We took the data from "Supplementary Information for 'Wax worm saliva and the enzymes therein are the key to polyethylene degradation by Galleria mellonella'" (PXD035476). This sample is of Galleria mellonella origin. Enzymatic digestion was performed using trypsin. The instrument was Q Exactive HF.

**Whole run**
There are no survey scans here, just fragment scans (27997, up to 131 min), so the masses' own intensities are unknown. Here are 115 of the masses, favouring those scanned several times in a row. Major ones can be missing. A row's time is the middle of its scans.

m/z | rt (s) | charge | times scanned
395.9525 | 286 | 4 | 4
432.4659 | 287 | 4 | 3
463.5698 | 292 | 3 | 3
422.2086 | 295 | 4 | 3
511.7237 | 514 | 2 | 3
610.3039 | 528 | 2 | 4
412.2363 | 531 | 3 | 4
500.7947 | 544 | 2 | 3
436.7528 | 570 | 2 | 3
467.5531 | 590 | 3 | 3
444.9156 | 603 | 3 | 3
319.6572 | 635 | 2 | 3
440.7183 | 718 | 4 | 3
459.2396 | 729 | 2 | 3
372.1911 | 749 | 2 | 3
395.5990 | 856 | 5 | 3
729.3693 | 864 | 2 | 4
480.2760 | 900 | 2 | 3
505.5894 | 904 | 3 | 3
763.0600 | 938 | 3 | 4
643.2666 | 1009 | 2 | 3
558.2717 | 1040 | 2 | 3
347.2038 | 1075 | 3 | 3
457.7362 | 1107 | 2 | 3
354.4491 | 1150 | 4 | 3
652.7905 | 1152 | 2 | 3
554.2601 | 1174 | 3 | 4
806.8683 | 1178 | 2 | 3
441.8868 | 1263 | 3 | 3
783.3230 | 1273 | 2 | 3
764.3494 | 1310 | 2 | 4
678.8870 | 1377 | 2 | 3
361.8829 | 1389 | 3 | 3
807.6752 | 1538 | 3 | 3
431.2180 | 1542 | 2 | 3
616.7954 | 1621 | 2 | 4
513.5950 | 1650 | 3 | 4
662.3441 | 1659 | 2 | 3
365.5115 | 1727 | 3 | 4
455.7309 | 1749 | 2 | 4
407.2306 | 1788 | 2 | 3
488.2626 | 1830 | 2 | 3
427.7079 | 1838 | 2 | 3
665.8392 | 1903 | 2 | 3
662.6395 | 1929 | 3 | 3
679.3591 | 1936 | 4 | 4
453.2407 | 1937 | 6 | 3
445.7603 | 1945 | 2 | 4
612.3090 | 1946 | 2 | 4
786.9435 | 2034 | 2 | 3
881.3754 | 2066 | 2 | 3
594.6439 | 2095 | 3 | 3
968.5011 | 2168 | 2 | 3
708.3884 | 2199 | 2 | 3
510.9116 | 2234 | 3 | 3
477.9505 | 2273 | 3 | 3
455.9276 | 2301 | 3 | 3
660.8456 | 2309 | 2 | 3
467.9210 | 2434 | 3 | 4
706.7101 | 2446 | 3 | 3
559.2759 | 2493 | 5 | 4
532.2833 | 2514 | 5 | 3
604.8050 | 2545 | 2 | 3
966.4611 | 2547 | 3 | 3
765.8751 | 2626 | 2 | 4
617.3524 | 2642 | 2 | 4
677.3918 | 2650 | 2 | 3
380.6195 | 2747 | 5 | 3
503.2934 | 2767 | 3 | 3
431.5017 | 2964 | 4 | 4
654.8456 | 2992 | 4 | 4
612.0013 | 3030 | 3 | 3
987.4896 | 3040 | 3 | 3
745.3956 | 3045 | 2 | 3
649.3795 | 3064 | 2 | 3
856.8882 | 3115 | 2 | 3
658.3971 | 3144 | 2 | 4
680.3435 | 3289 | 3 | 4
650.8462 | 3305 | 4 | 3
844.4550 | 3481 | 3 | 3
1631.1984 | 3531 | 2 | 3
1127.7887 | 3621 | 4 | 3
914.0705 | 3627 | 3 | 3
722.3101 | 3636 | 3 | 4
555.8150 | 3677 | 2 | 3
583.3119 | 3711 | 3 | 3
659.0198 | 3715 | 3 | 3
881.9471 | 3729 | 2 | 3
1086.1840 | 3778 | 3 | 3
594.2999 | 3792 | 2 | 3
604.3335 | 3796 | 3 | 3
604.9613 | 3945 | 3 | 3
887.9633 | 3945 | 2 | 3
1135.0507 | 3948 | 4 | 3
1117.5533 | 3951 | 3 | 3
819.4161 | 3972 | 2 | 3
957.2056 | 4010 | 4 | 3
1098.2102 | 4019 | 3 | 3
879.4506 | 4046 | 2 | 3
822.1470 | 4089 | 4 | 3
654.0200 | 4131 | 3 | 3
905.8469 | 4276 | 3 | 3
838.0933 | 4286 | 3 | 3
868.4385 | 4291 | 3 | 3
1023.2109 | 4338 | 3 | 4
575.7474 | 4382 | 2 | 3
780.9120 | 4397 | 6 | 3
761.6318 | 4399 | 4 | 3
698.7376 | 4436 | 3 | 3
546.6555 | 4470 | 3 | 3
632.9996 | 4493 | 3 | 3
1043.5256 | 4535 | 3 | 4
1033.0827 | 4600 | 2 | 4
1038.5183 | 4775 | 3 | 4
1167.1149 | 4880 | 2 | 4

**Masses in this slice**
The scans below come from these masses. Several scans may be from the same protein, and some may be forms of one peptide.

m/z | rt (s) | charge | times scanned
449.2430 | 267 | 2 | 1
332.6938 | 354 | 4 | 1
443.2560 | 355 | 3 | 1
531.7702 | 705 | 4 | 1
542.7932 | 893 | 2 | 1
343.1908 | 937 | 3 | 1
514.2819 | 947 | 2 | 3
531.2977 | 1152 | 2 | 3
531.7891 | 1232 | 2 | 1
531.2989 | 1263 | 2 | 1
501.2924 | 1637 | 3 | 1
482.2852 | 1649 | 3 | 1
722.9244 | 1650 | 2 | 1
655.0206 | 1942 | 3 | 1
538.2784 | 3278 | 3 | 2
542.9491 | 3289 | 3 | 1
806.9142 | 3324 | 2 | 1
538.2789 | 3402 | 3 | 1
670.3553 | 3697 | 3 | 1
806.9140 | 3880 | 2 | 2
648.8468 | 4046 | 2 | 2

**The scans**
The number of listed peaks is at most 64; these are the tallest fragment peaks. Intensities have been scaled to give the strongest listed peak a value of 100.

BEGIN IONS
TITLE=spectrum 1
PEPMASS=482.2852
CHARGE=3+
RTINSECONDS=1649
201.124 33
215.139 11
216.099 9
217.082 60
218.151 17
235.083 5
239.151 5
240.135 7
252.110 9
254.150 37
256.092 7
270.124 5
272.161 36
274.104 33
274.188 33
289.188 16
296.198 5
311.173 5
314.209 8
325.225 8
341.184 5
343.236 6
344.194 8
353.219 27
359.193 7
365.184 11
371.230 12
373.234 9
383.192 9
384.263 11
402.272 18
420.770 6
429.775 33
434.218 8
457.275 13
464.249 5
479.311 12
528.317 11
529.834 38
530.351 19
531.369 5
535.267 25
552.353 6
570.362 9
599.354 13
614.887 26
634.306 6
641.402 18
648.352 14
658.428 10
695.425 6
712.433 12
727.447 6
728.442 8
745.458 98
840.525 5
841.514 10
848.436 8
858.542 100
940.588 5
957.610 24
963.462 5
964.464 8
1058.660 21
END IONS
Candidate: SEGITVLSQKLAAK
Reliability: 0.99
Other possibilities: none close
Protein: Apolipophorin isoform X1 (LOC113521068, A0A6J1X726)
Interpreted peaks:
  218.151 y2
  289.188 y3
  402.272 y4
  658.428 y6
  745.458 y7
  373.234 y7++
  858.542 y8
  429.775 y8++
  957.610 y9
  479.311 y9++
  1058.660 y10
  529.834 y10++
  614.887 y12++
  217.082 b2
  274.104 b3
  201.124 y2-NH3
  272.161 y3-NH3
  384.263 y4-H2O
  641.402 y6-NH3
  727.447 y7-H2O
  840.525 y8-H2O
  841.514 y8-NH3
  420.770 y8-H2O++
  940.588 y9-NH3
  256.092 b3-H2O
  215.139 internal IT
  216.099 internal SQ
  296.198 internal ITV-H2O
  314.209 internal ITV
  344.194 internal SQK
  371.230 internal GITV
  457.275 internal LSQK

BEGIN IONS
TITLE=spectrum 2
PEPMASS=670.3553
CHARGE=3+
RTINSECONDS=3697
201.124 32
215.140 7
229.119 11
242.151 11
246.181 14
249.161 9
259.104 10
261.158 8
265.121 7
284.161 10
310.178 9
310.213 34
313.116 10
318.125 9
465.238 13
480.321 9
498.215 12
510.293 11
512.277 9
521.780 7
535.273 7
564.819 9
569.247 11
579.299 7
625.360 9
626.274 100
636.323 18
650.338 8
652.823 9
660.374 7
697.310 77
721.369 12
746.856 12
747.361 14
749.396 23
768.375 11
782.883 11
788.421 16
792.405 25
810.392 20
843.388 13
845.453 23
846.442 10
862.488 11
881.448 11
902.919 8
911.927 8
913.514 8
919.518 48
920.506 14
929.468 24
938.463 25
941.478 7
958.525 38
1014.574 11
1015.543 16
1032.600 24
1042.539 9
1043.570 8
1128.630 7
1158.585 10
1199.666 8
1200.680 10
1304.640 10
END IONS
Candidate: IPK[+58.0055]EVYLGIGALAGAYC[+57.0215]R
Reliability: 0.70
Other possibilities: none close
Protein: Apolipophorin isoform X1 (LOC113521068, A0A6J1X726), if the peptide is right
Interpreted peaks:
  498.215 y3
  569.247 y4
  626.274 y5
  697.310 y6
  810.392 y7
  938.463 y9
  625.360 b5
  788.421 b6
  958.525 b8
  1128.630 b10
  564.819 b10++
  1199.666 b11
  318.125 y2-NH3
  242.151 internal IGA
  1200.680 b11 isotope

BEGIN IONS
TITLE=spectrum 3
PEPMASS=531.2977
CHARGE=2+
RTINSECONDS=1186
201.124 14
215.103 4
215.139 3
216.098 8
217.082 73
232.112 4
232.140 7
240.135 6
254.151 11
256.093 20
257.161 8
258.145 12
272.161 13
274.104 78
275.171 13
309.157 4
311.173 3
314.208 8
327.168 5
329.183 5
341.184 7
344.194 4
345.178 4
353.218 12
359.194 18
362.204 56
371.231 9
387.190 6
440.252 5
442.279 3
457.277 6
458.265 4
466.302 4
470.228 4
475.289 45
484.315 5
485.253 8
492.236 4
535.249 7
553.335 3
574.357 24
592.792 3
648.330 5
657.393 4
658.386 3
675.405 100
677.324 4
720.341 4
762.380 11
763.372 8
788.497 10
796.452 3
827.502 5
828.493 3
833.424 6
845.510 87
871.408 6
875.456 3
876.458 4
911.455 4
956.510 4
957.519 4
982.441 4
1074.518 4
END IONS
Relative to scan 1, this peptide measures about 383.25 Da lighter. The peaks in common include scan 1's b2 and b3. Shifted by that mass: scan 1's y6 to 275.171 (y2 here), y7 to 362.204 (y3 here), y8 to 475.289 (y4 here), y9 to 574.357 (y5 here), y10 to 675.405 (y6 here).
Candidate: SEGITVLSQK
Reliability: 0.99
Other possibilities: none close
Protein: Apolipophorin isoform X1 (LOC113521068, A0A6J1X726)
Interpreted peaks:
  275.171 y2
  362.204 y3
  475.289 y4
  574.357 y5
  675.405 y6
  788.497 y7
  845.510 y8
  217.082 b2
  274.104 b3
  387.190 b4
  257.161 y2-H2O
  258.145 y2-NH3
  344.194 y3-H2O
  345.178 y3-NH3
  457.277 y4-H2O
  458.265 y4-NH3
  657.393 y6-H2O
  827.502 y8-H2O
  957.519 y9-NH3
  256.093 b3-H2O
  470.228 b5-H2O
  359.194 a4
  201.124 internal TV
  215.139 internal IT
  216.098 internal SQ
  254.151 internal GIT-H2O
  272.161 internal GIT
  311.173 internal LSQ-H2O
  314.208 internal ITV
  329.183 internal LSQ
  371.231 internal GITV

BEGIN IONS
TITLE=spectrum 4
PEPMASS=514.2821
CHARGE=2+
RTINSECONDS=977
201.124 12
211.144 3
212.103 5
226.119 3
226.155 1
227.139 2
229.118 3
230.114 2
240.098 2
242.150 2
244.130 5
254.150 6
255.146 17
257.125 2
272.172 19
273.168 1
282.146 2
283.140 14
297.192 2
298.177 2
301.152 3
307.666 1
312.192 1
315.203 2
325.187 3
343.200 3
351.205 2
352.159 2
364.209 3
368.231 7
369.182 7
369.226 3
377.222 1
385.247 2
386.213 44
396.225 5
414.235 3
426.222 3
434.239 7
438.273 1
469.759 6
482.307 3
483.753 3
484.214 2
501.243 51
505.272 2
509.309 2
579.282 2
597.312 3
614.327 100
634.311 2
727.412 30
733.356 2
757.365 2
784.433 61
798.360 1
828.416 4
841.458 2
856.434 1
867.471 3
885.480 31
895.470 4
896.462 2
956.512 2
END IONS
Candidate: AATGLLDNPR
Reliability: 0.99
Other possibilities: none close
Protein: Apolipophorin isoform X1 (LOC113521068, A0A6J1X726)
Interpreted peaks:
  272.172 y2
  386.213 y3
  501.243 y4
  614.327 y5
  307.666 y5++
  727.412 y6
  364.209 y6++
  784.433 y7
  885.480 y8
  956.512 y9
  244.130 b3
  301.152 b4
  414.235 b5
  255.146 y2-NH3
  484.214 y4-NH3
  867.471 y8-H2O
  434.239 y8-H2O++
  469.759 y9-H2O++
  226.119 b3-H2O
  283.140 b4-H2O
  396.225 b5-H2O
  509.309 b6-H2O
  505.272 precursor-H2O++
  201.124 internal LD-CO
  212.103 internal NP
  229.118 internal LD
  230.114 internal ATG
  343.200 internal ATGL
  385.247 internal TGLL

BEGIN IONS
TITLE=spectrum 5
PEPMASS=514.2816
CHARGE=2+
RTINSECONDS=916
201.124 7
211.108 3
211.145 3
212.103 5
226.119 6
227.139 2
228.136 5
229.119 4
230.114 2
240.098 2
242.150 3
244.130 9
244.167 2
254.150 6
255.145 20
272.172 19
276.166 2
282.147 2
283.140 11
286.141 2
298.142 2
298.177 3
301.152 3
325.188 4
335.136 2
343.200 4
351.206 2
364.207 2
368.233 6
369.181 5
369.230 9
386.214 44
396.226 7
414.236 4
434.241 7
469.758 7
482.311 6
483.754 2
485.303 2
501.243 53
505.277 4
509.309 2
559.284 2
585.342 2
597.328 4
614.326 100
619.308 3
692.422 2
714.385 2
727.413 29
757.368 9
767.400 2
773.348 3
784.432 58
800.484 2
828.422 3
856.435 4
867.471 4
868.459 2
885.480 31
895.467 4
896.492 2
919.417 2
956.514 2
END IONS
Same precursor as scan 4. The peaks in common include scan 4's y3, y4, y5, y6, y6++, y7, y8 and y9.
Candidate: AATGLLDNPR
Reliability: 0.99
Other possibilities: none close
Protein: Apolipophorin isoform X1 (LOC113521068, A0A6J1X726)
Interpreted peaks:
  272.172 y2
  386.214 y3
  501.243 y4
  614.326 y5
  727.413 y6
  364.207 y6++
  784.432 y7
  885.480 y8
  956.514 y9
  244.130 b3
  301.152 b4
  414.236 b5
  255.145 y2-NH3
  767.400 y7-NH3
  867.471 y8-H2O
  868.459 y8-NH3
  434.241 y8-H2O++
  469.758 y9-H2O++
  226.119 b3-H2O
  283.140 b4-H2O
  396.226 b5-H2O
  509.309 b6-H2O
  505.277 precursor-H2O++
  201.124 internal LD-CO
  212.103 internal NP
  229.119 internal LD
  230.114 internal ATG
  343.200 internal ATGL

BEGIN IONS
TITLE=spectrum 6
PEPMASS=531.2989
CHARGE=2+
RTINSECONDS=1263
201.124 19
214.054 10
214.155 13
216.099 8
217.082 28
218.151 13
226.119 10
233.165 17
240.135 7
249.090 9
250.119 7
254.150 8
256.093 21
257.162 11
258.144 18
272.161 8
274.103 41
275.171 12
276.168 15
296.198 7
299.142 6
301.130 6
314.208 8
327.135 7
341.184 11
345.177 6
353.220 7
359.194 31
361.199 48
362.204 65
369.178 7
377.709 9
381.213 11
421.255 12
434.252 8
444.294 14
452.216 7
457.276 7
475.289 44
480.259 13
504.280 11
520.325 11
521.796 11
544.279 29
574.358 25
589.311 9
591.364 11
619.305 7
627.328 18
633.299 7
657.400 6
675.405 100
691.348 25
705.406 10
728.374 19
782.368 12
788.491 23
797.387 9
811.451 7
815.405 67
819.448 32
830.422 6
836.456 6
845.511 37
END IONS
The same precursor as scan 3. The peaks in common include scan 3's b3, y2, y3, y4, y5, y6, y7 and y8.
Candidate: SEGITVLSQK
Reliability: 0.99
Other possibilities: none close
Protein: Apolipophorin isoform X1 (LOC113521068, A0A6J1X726)
Interpreted peaks:
  275.171 y2
  362.204 y3
  475.289 y4
  574.358 y5
  675.405 y6
  788.491 y7
  845.511 y8
  217.082 b2
  274.103 b3
  257.162 y2-H2O
  258.144 y2-NH3
  345.177 y3-NH3
  457.276 y4-H2O
  657.400 y6-H2O
  256.093 b3-H2O
  369.178 b4-H2O
  254.150 internal GIT-H2O
  272.161 internal GIT
  296.198 internal ITV-H2O
  314.208 internal ITV
Likely co-fragmented peptide: TM[+15.9949]STFAFSR, 2+, precursor 532.25. Ions: b2 249.090, y4 480.259, y5 627.328, y6 728.374, y7 815.405

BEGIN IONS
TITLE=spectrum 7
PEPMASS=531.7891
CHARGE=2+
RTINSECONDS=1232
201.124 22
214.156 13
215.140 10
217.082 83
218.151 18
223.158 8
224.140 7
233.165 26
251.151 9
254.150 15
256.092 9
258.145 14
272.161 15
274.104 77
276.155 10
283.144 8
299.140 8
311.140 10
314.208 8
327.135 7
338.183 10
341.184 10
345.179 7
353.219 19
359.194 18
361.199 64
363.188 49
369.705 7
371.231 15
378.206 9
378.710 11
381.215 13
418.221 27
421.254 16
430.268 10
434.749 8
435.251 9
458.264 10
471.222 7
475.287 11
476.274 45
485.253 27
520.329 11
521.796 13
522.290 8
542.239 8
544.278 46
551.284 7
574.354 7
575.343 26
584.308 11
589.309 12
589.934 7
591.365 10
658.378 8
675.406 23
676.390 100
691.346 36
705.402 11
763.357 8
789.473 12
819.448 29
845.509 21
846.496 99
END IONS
Against scan 6, this peptide measures about 0.98 Da heavier. Shared peaks include that scan's b2 and b3. Shifted by that mass: scan 6's y2 to 276.155, y3 to 363.188, y4 to 476.274, y5 to 575.343, y6 to 676.390.
Candidate: SEGITVLSQ[+0.9840]K
Reliability: 0.99
Other possibilities: none close
Protein: Apolipophorin isoform X1 (LOC113521068, A0A6J1X726)
Interpreted peaks:
  276.155 y2
  363.188 y3
  476.274 y4
  575.343 y5
  676.390 y6
  789.473 y7
  846.496 y8
  217.082 b2
  274.104 b3
  258.145 y2-H2O
  345.179 y3-H2O
  458.264 y4-H2O
  658.378 y6-H2O
  256.092 b3-H2O
  201.124 internal TV
  215.140 internal IT
  254.150 internal GIT-H2O
  272.161 internal GIT
  314.208 internal ITV
  371.231 internal GITV

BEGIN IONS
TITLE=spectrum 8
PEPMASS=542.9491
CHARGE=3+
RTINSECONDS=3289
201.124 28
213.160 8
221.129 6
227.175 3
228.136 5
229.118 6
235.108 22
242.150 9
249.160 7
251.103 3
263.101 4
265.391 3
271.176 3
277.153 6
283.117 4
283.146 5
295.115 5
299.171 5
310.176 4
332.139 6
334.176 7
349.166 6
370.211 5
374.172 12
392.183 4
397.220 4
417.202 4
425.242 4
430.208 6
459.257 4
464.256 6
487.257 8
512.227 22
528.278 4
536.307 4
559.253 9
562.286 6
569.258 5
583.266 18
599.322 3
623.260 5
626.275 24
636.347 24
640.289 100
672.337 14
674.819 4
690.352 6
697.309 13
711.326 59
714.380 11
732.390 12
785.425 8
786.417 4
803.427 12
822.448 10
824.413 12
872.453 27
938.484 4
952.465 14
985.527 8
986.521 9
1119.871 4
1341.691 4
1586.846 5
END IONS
Candidate: EVYLGIGALAGAYC[+57.0215]R[+14.0157]
Reliability: 0.90
Other possibilities: none close
Protein: Apolipophorin isoform X1 (LOC113521068, A0A6J1X726)
Interpreted peaks:
  349.166 y2
  512.227 y3
  583.266 y4
  640.289 y5
  711.326 y6
  824.413 y7
  952.465 y9
  229.118 b2
  392.183 b3
  562.286 b5
  732.390 b7
  803.427 b8
  332.139 y2-NH3
  623.260 y5-NH3
  374.172 b3-H2O
  487.257 b4-H2O
  714.380 b7-H2O
  785.425 b8-H2O
  201.124 a2
  228.136 internal GIG
  235.108 internal AY
  242.150 internal IGA
  249.160 internal YL-CO
  277.153 internal YL
  299.171 internal GIGA
  334.176 internal YLG

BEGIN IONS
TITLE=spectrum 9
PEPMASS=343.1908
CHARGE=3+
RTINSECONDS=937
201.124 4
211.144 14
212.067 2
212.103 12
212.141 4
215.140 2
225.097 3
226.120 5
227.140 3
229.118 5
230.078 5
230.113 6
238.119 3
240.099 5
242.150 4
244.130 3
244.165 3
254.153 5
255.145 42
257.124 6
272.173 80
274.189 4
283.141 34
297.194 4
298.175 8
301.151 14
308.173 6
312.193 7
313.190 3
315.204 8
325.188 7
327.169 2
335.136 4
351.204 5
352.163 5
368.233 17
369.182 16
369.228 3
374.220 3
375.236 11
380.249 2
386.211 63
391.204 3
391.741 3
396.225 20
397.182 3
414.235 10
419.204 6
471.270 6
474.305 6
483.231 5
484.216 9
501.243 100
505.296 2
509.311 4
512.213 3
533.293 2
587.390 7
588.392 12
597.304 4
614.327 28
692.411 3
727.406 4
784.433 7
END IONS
Same neutral mass as scan 4, at another charge. The peaks in common include scan 4's b4, b5, y2, y3, y4, y5, y6 and y7.
Candidate: AATGLLDNPR
Reliability: 0.99
Other possibilities: none close
Protein: Apolipophorin isoform X1 (LOC113521068, A0A6J1X726)
Interpreted peaks:
  272.173 y2
  386.211 y3
  501.243 y4
  614.327 y5
  727.406 y6
  784.433 y7
  244.130 b3
  301.151 b4
  414.235 b5
  255.145 y2-NH3
  483.231 y4-H2O
  484.216 y4-NH3
  597.304 y5-NH3
  226.120 b3-H2O
  283.141 b4-H2O
  396.225 b5-H2O
  509.311 b6-H2O
  201.124 internal LD-CO
  212.103 internal NP
  229.118 internal LD
  230.078 internal DN
  230.113 internal ATG

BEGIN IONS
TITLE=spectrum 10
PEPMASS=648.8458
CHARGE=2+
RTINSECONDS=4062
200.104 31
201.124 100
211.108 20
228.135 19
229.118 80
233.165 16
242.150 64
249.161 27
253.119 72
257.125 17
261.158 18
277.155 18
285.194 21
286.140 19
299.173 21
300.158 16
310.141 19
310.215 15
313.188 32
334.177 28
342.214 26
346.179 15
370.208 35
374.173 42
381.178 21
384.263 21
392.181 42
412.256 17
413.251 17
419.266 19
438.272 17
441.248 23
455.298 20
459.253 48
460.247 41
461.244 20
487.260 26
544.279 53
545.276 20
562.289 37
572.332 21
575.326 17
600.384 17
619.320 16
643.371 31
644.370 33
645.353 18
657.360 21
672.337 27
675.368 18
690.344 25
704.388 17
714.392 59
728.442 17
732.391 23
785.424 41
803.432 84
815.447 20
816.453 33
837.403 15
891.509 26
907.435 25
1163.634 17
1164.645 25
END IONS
Relative to scan 8, the neutral mass is about 330.15 Da lighter. The peaks in common include that scan's b2, b3, b5, b7 and b8. Shifted by that mass: scan 8's y4 to 253.119 (y2 here), y5 to 310.141 (y3 here), y6 to 381.178 (y4 here).
Candidate: EVYLGIGALAGAY
Reliability: 0.99
Other possibilities: none close
Protein: Apolipophorin isoform X1 (LOC113521068, A0A6J1X726)
Interpreted peaks:
  253.119 y2
  310.141 y3
  381.178 y4
  229.118 b2
  392.181 b3
  562.289 b5
  675.368 b6
  732.391 b7
  803.432 b8
  211.108 b2-H2O
  374.173 b3-H2O
  487.260 b4-H2O
  544.279 b5-H2O
  657.360 b6-H2O
  785.424 b8-H2O
  201.124 a2
  200.104 internal AGA
  228.135 internal GIG
  242.150 internal IGA
  249.161 internal YL-CO
  277.155 internal YL
  299.173 internal GIGA
  313.188 internal GALA
  334.177 internal YLG

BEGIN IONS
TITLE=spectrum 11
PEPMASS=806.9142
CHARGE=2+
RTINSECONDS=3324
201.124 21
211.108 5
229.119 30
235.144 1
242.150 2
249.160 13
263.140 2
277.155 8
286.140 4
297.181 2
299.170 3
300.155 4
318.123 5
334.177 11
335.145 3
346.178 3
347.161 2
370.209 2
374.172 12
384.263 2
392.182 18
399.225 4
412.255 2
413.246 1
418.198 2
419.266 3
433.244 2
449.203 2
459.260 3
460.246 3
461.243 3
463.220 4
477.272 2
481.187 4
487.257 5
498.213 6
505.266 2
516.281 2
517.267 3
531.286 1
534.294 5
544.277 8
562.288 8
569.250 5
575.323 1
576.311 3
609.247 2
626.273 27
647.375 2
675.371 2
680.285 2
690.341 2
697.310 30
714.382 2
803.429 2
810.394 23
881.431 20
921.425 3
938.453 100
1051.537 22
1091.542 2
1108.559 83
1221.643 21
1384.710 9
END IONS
Compared with scan 8, this peptide measures about 14.01 Da lighter. Recurring here: that scan's b2, b3, b5 and b8. Moved by the same mass: that scan's y3 to 498.213, y4 to 569.250, y5 to 626.273, y6 to 697.310, y7 to 810.394.
Candidate: EVYLGIGALAGAYC[+57.0215]R
Reliability: 0.99
Other possibilities: none close
Protein: Apolipophorin isoform X1 (LOC113521068, A0A6J1X726)
Interpreted peaks:
  498.213 y3
  569.250 y4
  626.273 y5
  697.310 y6
  810.394 y7
  881.431 y8
  938.453 y9
  1051.537 y10
  1108.559 y11
  1221.643 y12
  1384.710 y13
  229.119 b2
  392.182 b3
  505.266 b4
  562.288 b5
  675.371 b6
  803.429 b8
  318.123 y2-NH3
  481.187 y3-NH3
  609.247 y5-NH3
  680.285 y6-NH3
  921.425 y9-NH3
  211.108 b2-H2O
  374.172 b3-H2O
  487.257 b4-H2O
  544.277 b5-H2O
  714.382 b7-H2O
  201.124 a2
  477.272 a4
  534.294 a5
  647.375 a6
  235.144 internal VY-CO
  242.150 internal IGA
  249.160 internal YL-CO
  263.140 internal VY
  277.155 internal YL
  299.170 internal GIGA
  334.177 internal YLG
  433.244 internal VYLG

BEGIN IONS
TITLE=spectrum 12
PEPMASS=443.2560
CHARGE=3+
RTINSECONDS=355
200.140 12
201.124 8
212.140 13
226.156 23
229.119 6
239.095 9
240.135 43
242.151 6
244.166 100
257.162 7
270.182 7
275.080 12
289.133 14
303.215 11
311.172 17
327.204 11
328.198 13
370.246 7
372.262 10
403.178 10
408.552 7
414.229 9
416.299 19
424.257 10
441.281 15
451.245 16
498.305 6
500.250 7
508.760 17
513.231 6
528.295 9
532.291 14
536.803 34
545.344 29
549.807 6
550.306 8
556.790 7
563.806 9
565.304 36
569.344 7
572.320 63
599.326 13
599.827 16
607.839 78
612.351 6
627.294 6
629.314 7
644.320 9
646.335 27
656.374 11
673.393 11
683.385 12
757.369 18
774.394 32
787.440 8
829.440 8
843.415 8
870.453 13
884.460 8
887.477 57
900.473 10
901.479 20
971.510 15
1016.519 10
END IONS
Candidate: LAAK[+57.0215]LQNC[+57.0215]KPK
Reliability: 0.90
Other possibilities: none close
Protein: Apolipophorin isoform X1 (LOC113521068, A0A6J1X726)
Interpreted peaks:
  244.166 y2
  372.262 y3
  532.291 y4
  646.335 y5
  774.394 y6
  887.477 y7
  536.803 y8++
  572.320 y9++
  607.839 y10++
  441.281 b4
  226.156 y2-H2O
  629.314 y5-NH3
  757.369 y6-NH3
  870.453 y7-NH3
  563.806 y9-NH3++
  599.326 y10-NH3++
  424.257 b4-NH3
  212.140 b4-H2O++
  242.151 internal LQ
  257.162 internal AK[+57.0215]
  275.080 internal NC[+57.0215]
  289.133 internal C[+57.0215]K
  328.198 internal AAK[+57.0215]
  370.246 internal AK[+57.0215]L
  403.178 internal NC[+57.0215]K
  498.305 internal AK[+57.0215]LQ
  599.827 y10-NH3++ isotope

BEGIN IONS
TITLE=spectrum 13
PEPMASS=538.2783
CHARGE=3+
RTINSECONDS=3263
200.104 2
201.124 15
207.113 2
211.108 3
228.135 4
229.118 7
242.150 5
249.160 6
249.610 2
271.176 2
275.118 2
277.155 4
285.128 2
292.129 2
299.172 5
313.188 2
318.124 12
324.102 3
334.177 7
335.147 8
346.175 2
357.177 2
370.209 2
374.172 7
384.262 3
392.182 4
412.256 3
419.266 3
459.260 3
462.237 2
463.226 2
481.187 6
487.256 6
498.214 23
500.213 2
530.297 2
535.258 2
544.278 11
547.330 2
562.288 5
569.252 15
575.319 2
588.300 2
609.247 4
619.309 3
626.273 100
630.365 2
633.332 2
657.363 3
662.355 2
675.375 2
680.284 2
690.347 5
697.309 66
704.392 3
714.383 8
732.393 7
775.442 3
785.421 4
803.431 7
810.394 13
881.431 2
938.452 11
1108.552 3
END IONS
The same neutral mass as scan 11, at another charge. Shared peaks include that scan's y3, y4, y5, y6, y7, y8, y9 and y11.
Candidate: EVYLGIGALAGAYC[+57.0215]R
Reliability: 0.99
Other possibilities: none close
Protein: Apolipophorin isoform X1 (LOC113521068, A0A6J1X726)
Interpreted peaks:
  335.147 y2
  498.214 y3
  249.610 y3++
  569.252 y4
  285.128 y4++
  626.273 y5
  697.309 y6
  810.394 y7
  881.431 y8
  938.452 y9
  1108.552 y11
  462.237 y13+++
  229.118 b2
  392.182 b3
  562.288 b5
  675.375 b6
  732.393 b7
  803.431 b8
  318.124 y2-NH3
  481.187 y3-NH3
  609.247 y5-NH3
  680.284 y6-NH3
  211.108 b2-H2O
  374.172 b3-H2O
  487.256 b4-H2O
  544.278 b5-H2O
  657.363 b6-H2O
  714.383 b7-H2O
  785.421 b8-H2O
  201.124 a2
  200.104 internal AGA
  228.135 internal GIG
  242.150 internal IGA
  249.160 internal YL-CO
  277.155 internal YL
  292.129 internal GAY
  299.172 internal GIGA
  313.188 internal GALA
  324.102 internal YC[+57.0215]
  334.177 internal YLG

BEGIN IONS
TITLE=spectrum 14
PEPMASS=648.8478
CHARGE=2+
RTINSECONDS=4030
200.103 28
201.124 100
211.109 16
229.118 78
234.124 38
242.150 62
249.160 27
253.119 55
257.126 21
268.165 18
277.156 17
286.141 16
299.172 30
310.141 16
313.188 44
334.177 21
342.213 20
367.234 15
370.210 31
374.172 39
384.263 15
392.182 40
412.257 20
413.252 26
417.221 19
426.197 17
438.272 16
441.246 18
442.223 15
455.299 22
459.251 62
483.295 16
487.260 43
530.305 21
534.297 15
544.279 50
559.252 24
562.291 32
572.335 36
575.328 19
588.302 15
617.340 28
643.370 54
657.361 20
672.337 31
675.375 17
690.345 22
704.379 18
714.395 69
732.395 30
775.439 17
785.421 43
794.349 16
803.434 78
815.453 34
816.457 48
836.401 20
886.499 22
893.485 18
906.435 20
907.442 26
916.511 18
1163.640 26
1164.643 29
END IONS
Same precursor as scan 10. The peaks in common include scan 10's b2, b3, b5, b6, b7, b8, y2 and y3.
Candidate: EVYLGIGALAGAY
Reliability: 0.99
Other possibilities: none close
Protein: Apolipophorin isoform X1 (LOC113521068, A0A6J1X726)
Interpreted peaks:
  253.119 y2
  310.141 y3
  229.118 b2
  392.182 b3
  562.291 b5
  675.375 b6
  732.395 b7
  803.434 b8
  916.511 b9
  211.109 b2-H2O
  374.172 b3-H2O
  487.260 b4-H2O
  544.279 b5-H2O
  657.361 b6-H2O
  714.395 b7-H2O
  785.421 b8-H2O
  201.124 a2
  534.297 a5
  775.439 a8
  200.103 internal AGA
  242.150 internal IGA
  299.172 internal GIGA
  313.188 internal GALA
  334.177 internal YLG

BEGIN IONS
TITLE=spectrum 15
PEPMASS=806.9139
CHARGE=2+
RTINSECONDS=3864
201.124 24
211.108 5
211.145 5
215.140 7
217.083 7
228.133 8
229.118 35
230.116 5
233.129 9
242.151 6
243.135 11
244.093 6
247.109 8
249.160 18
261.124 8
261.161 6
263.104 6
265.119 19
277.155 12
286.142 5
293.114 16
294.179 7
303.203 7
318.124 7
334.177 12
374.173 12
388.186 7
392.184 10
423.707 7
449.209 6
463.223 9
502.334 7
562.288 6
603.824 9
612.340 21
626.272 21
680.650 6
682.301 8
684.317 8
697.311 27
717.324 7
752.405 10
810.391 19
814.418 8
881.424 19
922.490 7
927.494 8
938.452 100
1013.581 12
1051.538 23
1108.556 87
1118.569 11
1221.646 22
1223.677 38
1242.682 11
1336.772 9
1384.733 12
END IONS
The same neutral mass as scan 13, at another charge, but 10 min later. Shared peaks include scan 13's b3, b5, y5, y6, y7, y8, y9 and y11.
Candidate: EVYLGIGALAGAYC[+57.0215]R
Reliability: 0.99
Other possibilities: none close
Protein: Apolipophorin isoform X1 (LOC113521068, A0A6J1X726)
Interpreted peaks:
  626.272 y5
  697.311 y6
  810.391 y7
  881.424 y8
  938.452 y9
  1051.538 y10
  1108.556 y11
  1221.646 y12
  229.118 b2
  392.184 b3
  562.288 b5
  318.124 y2-NH3
  211.108 b2-H2O
  374.173 b3-H2O
  201.124 a2
  228.133 internal GIG
  242.151 internal IGA
  249.160 internal YL-CO
  277.155 internal YL
  334.177 internal YLG

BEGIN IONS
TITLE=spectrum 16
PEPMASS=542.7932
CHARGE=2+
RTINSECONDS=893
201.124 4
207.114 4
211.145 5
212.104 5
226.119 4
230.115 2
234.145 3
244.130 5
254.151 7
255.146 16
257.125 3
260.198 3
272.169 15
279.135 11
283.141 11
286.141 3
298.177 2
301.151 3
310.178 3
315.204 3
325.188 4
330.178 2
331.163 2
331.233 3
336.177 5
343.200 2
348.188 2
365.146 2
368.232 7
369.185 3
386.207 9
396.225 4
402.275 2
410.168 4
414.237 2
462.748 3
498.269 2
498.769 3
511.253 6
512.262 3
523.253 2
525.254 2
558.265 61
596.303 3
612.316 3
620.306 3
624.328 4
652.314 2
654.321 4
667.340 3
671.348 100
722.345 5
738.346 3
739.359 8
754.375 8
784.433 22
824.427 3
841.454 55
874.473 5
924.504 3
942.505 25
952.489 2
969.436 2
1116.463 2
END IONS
Relative to scan 9, the neutral mass is about 57.02 Da heavier. Recurring here: that scan's b3, b4, b5 and y2. Moved by the same mass: that scan's y4 to 558.265, y5 to 671.348, y6 to 784.433, y7 to 841.454.
Candidate: AATGLLD[+57.0215]NPR
Reliability: 0.75
Other possibilities: none close
Protein: Apolipophorin isoform X1 (LOC113521068, A0A6J1X726), if the peptide is right
Interpreted peaks:
  272.169 y2
  558.265 y4
  671.348 y5
  336.177 y5++
  784.433 y6
  841.454 y7
  942.505 y8
  244.130 b3
  301.151 b4
  414.237 b5
  255.146 y2-NH3
  369.185 y3-NH3
  654.321 y5-NH3
  824.427 y7-NH3
  462.748 y8-H2O++
  498.269 y9-H2O++
  226.119 b3-H2O
  283.141 b4-H2O
  396.225 b5-H2O
  212.104 internal NP
  230.115 internal ATG
  286.141 internal LD[+57.0215]
  343.200 internal ATGL

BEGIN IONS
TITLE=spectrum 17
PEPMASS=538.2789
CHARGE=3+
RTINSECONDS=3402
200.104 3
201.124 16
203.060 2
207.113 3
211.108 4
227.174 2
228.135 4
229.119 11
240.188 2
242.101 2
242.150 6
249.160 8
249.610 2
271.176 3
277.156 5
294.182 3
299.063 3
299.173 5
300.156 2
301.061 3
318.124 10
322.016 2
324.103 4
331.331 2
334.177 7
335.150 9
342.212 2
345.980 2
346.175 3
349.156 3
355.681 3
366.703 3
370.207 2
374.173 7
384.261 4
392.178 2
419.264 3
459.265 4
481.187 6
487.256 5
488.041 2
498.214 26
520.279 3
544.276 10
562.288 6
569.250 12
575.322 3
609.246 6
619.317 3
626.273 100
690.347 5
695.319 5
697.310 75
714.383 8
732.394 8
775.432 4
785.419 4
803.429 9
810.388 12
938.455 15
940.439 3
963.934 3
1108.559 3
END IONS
Same neutral mass as scan 11, in a different charge state. Recurring here: scan 11's b8, y3, y4, y5, y6, y7, y9 and y11.
Candidate: EVYLGIGALAGAYC[+57.0215]R
Reliability: 0.99
Other possibilities: none close
Protein: Apolipophorin isoform X1 (LOC113521068, A0A6J1X726)
Interpreted peaks:
  335.150 y2
  498.214 y3
  249.610 y3++
  569.250 y4
  626.273 y5
  697.310 y6
  349.156 y6++
  810.388 y7
  938.455 y9
  1108.559 y11
  229.119 b2
  392.178 b3
  562.288 b5
  732.394 b7
  803.429 b8
  318.124 y2-NH3
  481.187 y3-NH3
  609.246 y5-NH3
  211.108 b2-H2O
  374.173 b3-H2O
  487.256 b4-H2O
  544.276 b5-H2O
  714.383 b7-H2O
  785.419 b8-H2O
  201.124 a2
  775.432 a8
  200.104 internal AGA
  228.135 internal GIG
  242.150 internal IGA
  249.160 internal YL-CO
  277.156 internal YL
  299.173 internal GIGA
  324.103 internal YC[+57.0215]
  334.177 internal YLG

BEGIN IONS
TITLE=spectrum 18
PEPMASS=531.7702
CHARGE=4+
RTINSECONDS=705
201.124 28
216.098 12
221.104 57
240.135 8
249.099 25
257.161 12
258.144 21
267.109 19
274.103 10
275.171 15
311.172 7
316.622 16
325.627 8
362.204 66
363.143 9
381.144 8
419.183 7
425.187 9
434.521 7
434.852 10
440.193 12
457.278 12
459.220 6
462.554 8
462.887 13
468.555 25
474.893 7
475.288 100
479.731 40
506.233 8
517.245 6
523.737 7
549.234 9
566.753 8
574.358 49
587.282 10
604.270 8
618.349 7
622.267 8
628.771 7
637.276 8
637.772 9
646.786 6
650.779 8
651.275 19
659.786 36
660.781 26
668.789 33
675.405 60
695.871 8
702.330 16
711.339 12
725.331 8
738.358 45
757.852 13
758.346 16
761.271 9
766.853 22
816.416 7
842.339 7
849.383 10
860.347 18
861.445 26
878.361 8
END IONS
Relative to scan 6, the neutral mass is about 1062.47 Da heavier. The peaks in common include scan 6's y2, y3, y4, y5 and y6.
Candidate: EHNC[+57.0215]HTVK[+57.0215]SEGITVLSQK
Reliability: 0.50
Other possibilities: EHNC[+57.0215]HTVKSE[+57.0215]GITVLSQK - 0.20
Protein: Apolipophorin isoform X1 (LOC113521068, A0A6J1X726), if the peptide is right
Interpreted peaks (best match):
  275.171 y2
  362.204 y3
  475.288 y4
  574.358 y5
  675.405 y6
  267.109 b2
  878.361 b7
  668.789 b11++
  725.331 b12++
  257.161 y2-H2O
  258.144 y2-NH3
  457.278 y4-H2O
  249.099 b2-H2O
  363.143 b3-H2O
  860.347 b7-H2O
  566.753 b9-H2O++
  659.786 b11-H2O++
  766.853 b13-H2O++
  201.124 internal TV
  216.098 internal SQ
  274.103 internal SEG
  459.220 internal K[+57.0215]SEG

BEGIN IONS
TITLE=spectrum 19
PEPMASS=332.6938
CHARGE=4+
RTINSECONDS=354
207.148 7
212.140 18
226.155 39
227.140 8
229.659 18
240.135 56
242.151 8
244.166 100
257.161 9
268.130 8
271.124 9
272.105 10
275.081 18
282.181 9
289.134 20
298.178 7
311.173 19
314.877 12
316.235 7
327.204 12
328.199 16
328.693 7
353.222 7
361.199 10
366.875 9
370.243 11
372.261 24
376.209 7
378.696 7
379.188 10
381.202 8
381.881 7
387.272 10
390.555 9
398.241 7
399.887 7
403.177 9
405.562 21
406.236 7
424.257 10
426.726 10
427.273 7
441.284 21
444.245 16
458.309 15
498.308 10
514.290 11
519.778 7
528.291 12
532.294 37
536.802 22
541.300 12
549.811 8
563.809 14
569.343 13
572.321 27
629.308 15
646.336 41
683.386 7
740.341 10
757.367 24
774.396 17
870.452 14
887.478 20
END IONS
Same neutral mass as scan 12, in a different charge state and at about the same time. The peaks in common include that scan's y2, y3, y4, y5, y6, y7, y8++ and y9++.
Candidate: LAAK[+57.0215]LQNC[+57.0215]KPK
Reliability: 0.75
Other possibilities: [+57.0215]-LAAKLQNC[+57.0215]KPK - 0.15
Protein: Apolipophorin isoform X1 (LOC113521068, A0A6J1X726)
Interpreted peaks (best match):
  244.166 y2
  372.261 y3
  532.294 y4
  646.336 y5
  774.396 y6
  887.478 y7
  444.245 y7++
  536.802 y8++
  572.321 y9++
  381.881 y9+++
  405.562 y10+++
  441.284 b4
  226.155 y2-H2O
  227.140 y2-NH3
  629.308 y5-NH3
  757.367 y6-NH3
  379.188 y6-NH3++
  870.452 y7-NH3
  528.291 y8-NH3++
  563.809 y9-NH3++
  424.257 b4-NH3
  212.140 b4-H2O++
  242.151 internal LQ
  257.161 internal AK[+57.0215]
  275.081 internal NC[+57.0215]
  289.134 internal C[+57.0215]K
  328.199 internal AAK[+57.0215]
  370.243 internal AK[+57.0215]L
  403.177 internal NC[+57.0215]K
  498.308 internal AK[+57.0215]LQ

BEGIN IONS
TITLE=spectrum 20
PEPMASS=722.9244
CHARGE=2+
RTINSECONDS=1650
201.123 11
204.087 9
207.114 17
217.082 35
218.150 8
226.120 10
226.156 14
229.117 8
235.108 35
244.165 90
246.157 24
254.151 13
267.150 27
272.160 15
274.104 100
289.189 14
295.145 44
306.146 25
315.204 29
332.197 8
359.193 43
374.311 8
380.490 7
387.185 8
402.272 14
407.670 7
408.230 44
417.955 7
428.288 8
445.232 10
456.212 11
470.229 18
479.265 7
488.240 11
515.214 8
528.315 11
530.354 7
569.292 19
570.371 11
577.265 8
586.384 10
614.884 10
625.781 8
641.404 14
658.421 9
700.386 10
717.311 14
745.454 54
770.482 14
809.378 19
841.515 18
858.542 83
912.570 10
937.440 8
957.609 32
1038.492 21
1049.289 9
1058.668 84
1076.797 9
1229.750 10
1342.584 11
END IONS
The same neutral mass as scan 1, at another charge and at about the same time. Recurring here: that scan's y3, y4, y6, y7, y8, y9, y10 and y12++.
Candidate: SEGITVLSQKLAAK
Reliability: 0.99
Other possibilities: none close
Protein: Apolipophorin isoform X1 (LOC113521068, A0A6J1X726)
Interpreted peaks:
  218.150 y2
  289.189 y3
  402.272 y4
  658.421 y6
  745.454 y7
  858.542 y8
  957.609 y9
  1058.668 y10
  586.384 y11++
  614.884 y12++
  217.082 b2
  274.104 b3
  387.185 b4
  488.240 b5
  700.386 b7
  201.123 y2-NH3
  272.160 y3-NH3
  641.404 y6-NH3
  841.515 y8-NH3
  470.229 b5-H2O
  569.292 b6-H2O
  359.193 a4

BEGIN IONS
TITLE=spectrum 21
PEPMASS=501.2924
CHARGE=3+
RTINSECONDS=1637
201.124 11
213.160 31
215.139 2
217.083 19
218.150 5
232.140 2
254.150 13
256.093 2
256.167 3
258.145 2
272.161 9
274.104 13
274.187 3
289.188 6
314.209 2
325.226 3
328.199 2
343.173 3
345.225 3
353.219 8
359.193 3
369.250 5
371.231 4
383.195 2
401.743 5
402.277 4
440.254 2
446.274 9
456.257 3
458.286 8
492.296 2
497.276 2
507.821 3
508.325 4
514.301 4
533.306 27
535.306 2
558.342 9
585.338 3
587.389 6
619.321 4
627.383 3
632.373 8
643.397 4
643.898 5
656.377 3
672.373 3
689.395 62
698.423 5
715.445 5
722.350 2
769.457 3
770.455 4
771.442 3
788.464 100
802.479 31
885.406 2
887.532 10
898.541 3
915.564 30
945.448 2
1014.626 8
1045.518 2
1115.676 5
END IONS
Against scan 20, the neutral mass is about 57.02 Da heavier. Recurring here: scan 20's b2, b3, y2 and y3. Shifted by that mass: that scan's y6 to 715.445, y7 to 802.479, y8 to 915.564, y9 to 1014.626, y10 to 1115.676.
Candidate: SEGITVLSQK[+57.0215]LAAK
Reliability: 0.75
Other possibilities: none close
Protein: Apolipophorin isoform X1 (LOC113521068, A0A6J1X726), if the peptide is right
Interpreted peaks:
  218.150 y2
  289.188 y3
  587.389 y5
  715.445 y6
  802.479 y7
  401.743 y7++
  915.564 y8
  458.286 y8++
  1014.626 y9
  507.821 y9++
  1115.676 y10
  558.342 y10++
  643.397 y12++
  217.083 b2
  274.104 b3
  201.124 y2-NH3
  272.161 y3-NH3
  698.423 y6-NH3
  898.541 y8-NH3
  256.093 b3-H2O
  256.167 internal LAA
  314.209 internal ITV
  371.231 internal GITV
  514.301 internal LSQK[+57.0215]
  508.325 y9++ isotope
  643.898 y12++ isotope

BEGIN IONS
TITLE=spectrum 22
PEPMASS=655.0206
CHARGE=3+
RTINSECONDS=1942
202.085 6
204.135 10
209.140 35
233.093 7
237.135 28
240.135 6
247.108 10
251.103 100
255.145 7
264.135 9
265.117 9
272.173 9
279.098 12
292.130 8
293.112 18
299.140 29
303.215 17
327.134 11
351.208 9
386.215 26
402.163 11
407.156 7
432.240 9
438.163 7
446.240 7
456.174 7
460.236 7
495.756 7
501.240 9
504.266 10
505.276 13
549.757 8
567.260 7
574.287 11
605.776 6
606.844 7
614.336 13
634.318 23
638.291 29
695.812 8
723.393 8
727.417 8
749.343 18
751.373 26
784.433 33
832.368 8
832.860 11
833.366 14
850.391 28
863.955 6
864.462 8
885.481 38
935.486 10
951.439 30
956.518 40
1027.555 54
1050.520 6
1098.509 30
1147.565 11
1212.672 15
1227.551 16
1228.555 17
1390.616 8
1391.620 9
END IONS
Against scan 9, this peptide measures about 935.49 Da heavier. Shared peaks include scan 9's y2, y3, y4, y6 and y7.
Candidate: HVNSEAIK[+57.0215]AATGLLDNPR
Reliability: 0.90
Other possibilities: none close
Protein: Apolipophorin isoform X1 (LOC113521068, A0A6J1X726)
Interpreted peaks:
  272.173 y2
  386.215 y3
  501.240 y4
  727.417 y6
  784.433 y7
  885.481 y8
  956.518 y9
  1027.555 y10
  1212.672 y11
  606.844 y11++
  863.955 y16++
  237.135 b2
  638.291 b6
  751.373 b7
  504.266 b9++
  255.145 y2-NH3
  505.276 y10-H2O++
  460.236 b8-NH3++
  495.756 b9-NH3++
  723.393 b14-NH3++
  209.140 a2
  202.085 internal NS
  402.163 internal NSEA
  864.462 y16++ isotope

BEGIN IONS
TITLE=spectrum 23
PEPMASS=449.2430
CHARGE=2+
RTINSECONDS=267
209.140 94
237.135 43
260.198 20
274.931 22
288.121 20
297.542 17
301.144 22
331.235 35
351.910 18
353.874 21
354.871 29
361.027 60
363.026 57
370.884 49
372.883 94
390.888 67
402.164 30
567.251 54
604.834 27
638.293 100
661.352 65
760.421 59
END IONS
Candidate: HVNSEAIK
Reliability: 0.98
Other possibilities: none close
Protein: Apolipophorin isoform X1 (LOC113521068, A0A6J1X726)
Interpreted peaks:
  260.198 y2
  331.235 y3
  661.352 y6
  760.421 y7
  237.135 b2
  567.251 b5
  638.293 b6
  209.140 a2
  288.121 internal SEA
  402.164 internal NSEA

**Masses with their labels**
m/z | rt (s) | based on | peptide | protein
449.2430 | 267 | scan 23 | HVNSEAIK | Apolipophorin isoform X1 (A0A6J1X726)
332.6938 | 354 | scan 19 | LAAK[+57.0215]LQNC[+57.0215]KPK (site uncertain) | Apolipophorin isoform X1 (A0A6J1X726)
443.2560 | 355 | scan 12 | LAAK[+57.0215]LQNC[+57.0215]KPK | Apolipophorin isoform X1 (A0A6J1X726)
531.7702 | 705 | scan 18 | EHNC[+57.0215]HTVK[+57.0215]SEGITVLSQK (uncertain) | Apolipophorin isoform X1 (A0A6J1X726), if the peptide is right
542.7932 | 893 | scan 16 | AATGLLD[+57.0215]NPR (uncertain) | Apolipophorin isoform X1 (A0A6J1X726), if the peptide is right
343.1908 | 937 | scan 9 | AATGLLDNPR | Apolipophorin isoform X1 (A0A6J1X726)
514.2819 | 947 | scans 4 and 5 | AATGLLDNPR | Apolipophorin isoform X1 (A0A6J1X726)
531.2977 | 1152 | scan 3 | SEGITVLSQK | Apolipophorin isoform X1 (A0A6J1X726)
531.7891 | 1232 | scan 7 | SEGITVLSQ[+0.9840]K | Apolipophorin isoform X1 (A0A6J1X726)
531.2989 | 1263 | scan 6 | SEGITVLSQK | Apolipophorin isoform X1 (A0A6J1X726)
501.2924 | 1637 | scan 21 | SEGITVLSQK[+57.0215]LAAK (uncertain) | Apolipophorin isoform X1 (A0A6J1X726), if the peptide is right
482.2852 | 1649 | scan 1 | SEGITVLSQKLAAK | Apolipophorin isoform X1 (A0A6J1X726)
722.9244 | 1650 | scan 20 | SEGITVLSQKLAAK | Apolipophorin isoform X1 (A0A6J1X726)
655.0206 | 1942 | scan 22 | HVNSEAIK[+57.0215]AATGLLDNPR | Apolipophorin isoform X1 (A0A6J1X726)
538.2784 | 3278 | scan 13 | EVYLGIGALAGAYC[+57.0215]R | Apolipophorin isoform X1 (A0A6J1X726)
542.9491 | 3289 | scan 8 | EVYLGIGALAGAYC[+57.0215]R[+14.0157] | Apolipophorin isoform X1 (A0A6J1X726)
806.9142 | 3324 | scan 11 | EVYLGIGALAGAYC[+57.0215]R | Apolipophorin isoform X1 (A0A6J1X726)
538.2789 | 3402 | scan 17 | EVYLGIGALAGAYC[+57.0215]R | Apolipophorin isoform X1 (A0A6J1X726)
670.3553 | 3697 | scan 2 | IPK[+58.0055]EVYLGIGALAGAYC[+57.0215]R (uncertain) | Apolipophorin isoform X1 (A0A6J1X726), if the peptide is right
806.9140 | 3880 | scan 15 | EVYLGIGALAGAYC[+57.0215]R | Apolipophorin isoform X1 (A0A6J1X726)
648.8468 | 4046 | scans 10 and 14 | EVYLGIGALAGAY | Apolipophorin isoform X1 (A0A6J1X726)

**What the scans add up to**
- Scans 1, 3, 4, 5, 6, 7, 8, 9, 10, 11, 12, 13, 14, 15, 17, 19, 20, 22 and 23: 8 peptides of Apolipophorin isoform X1 (LOC113521068, A0A6J1X726). These scans cover residues 393-410, 414-428 and 437-457 of its 3305 residues. Scans 2, 16, 18 and 21 may belong here too.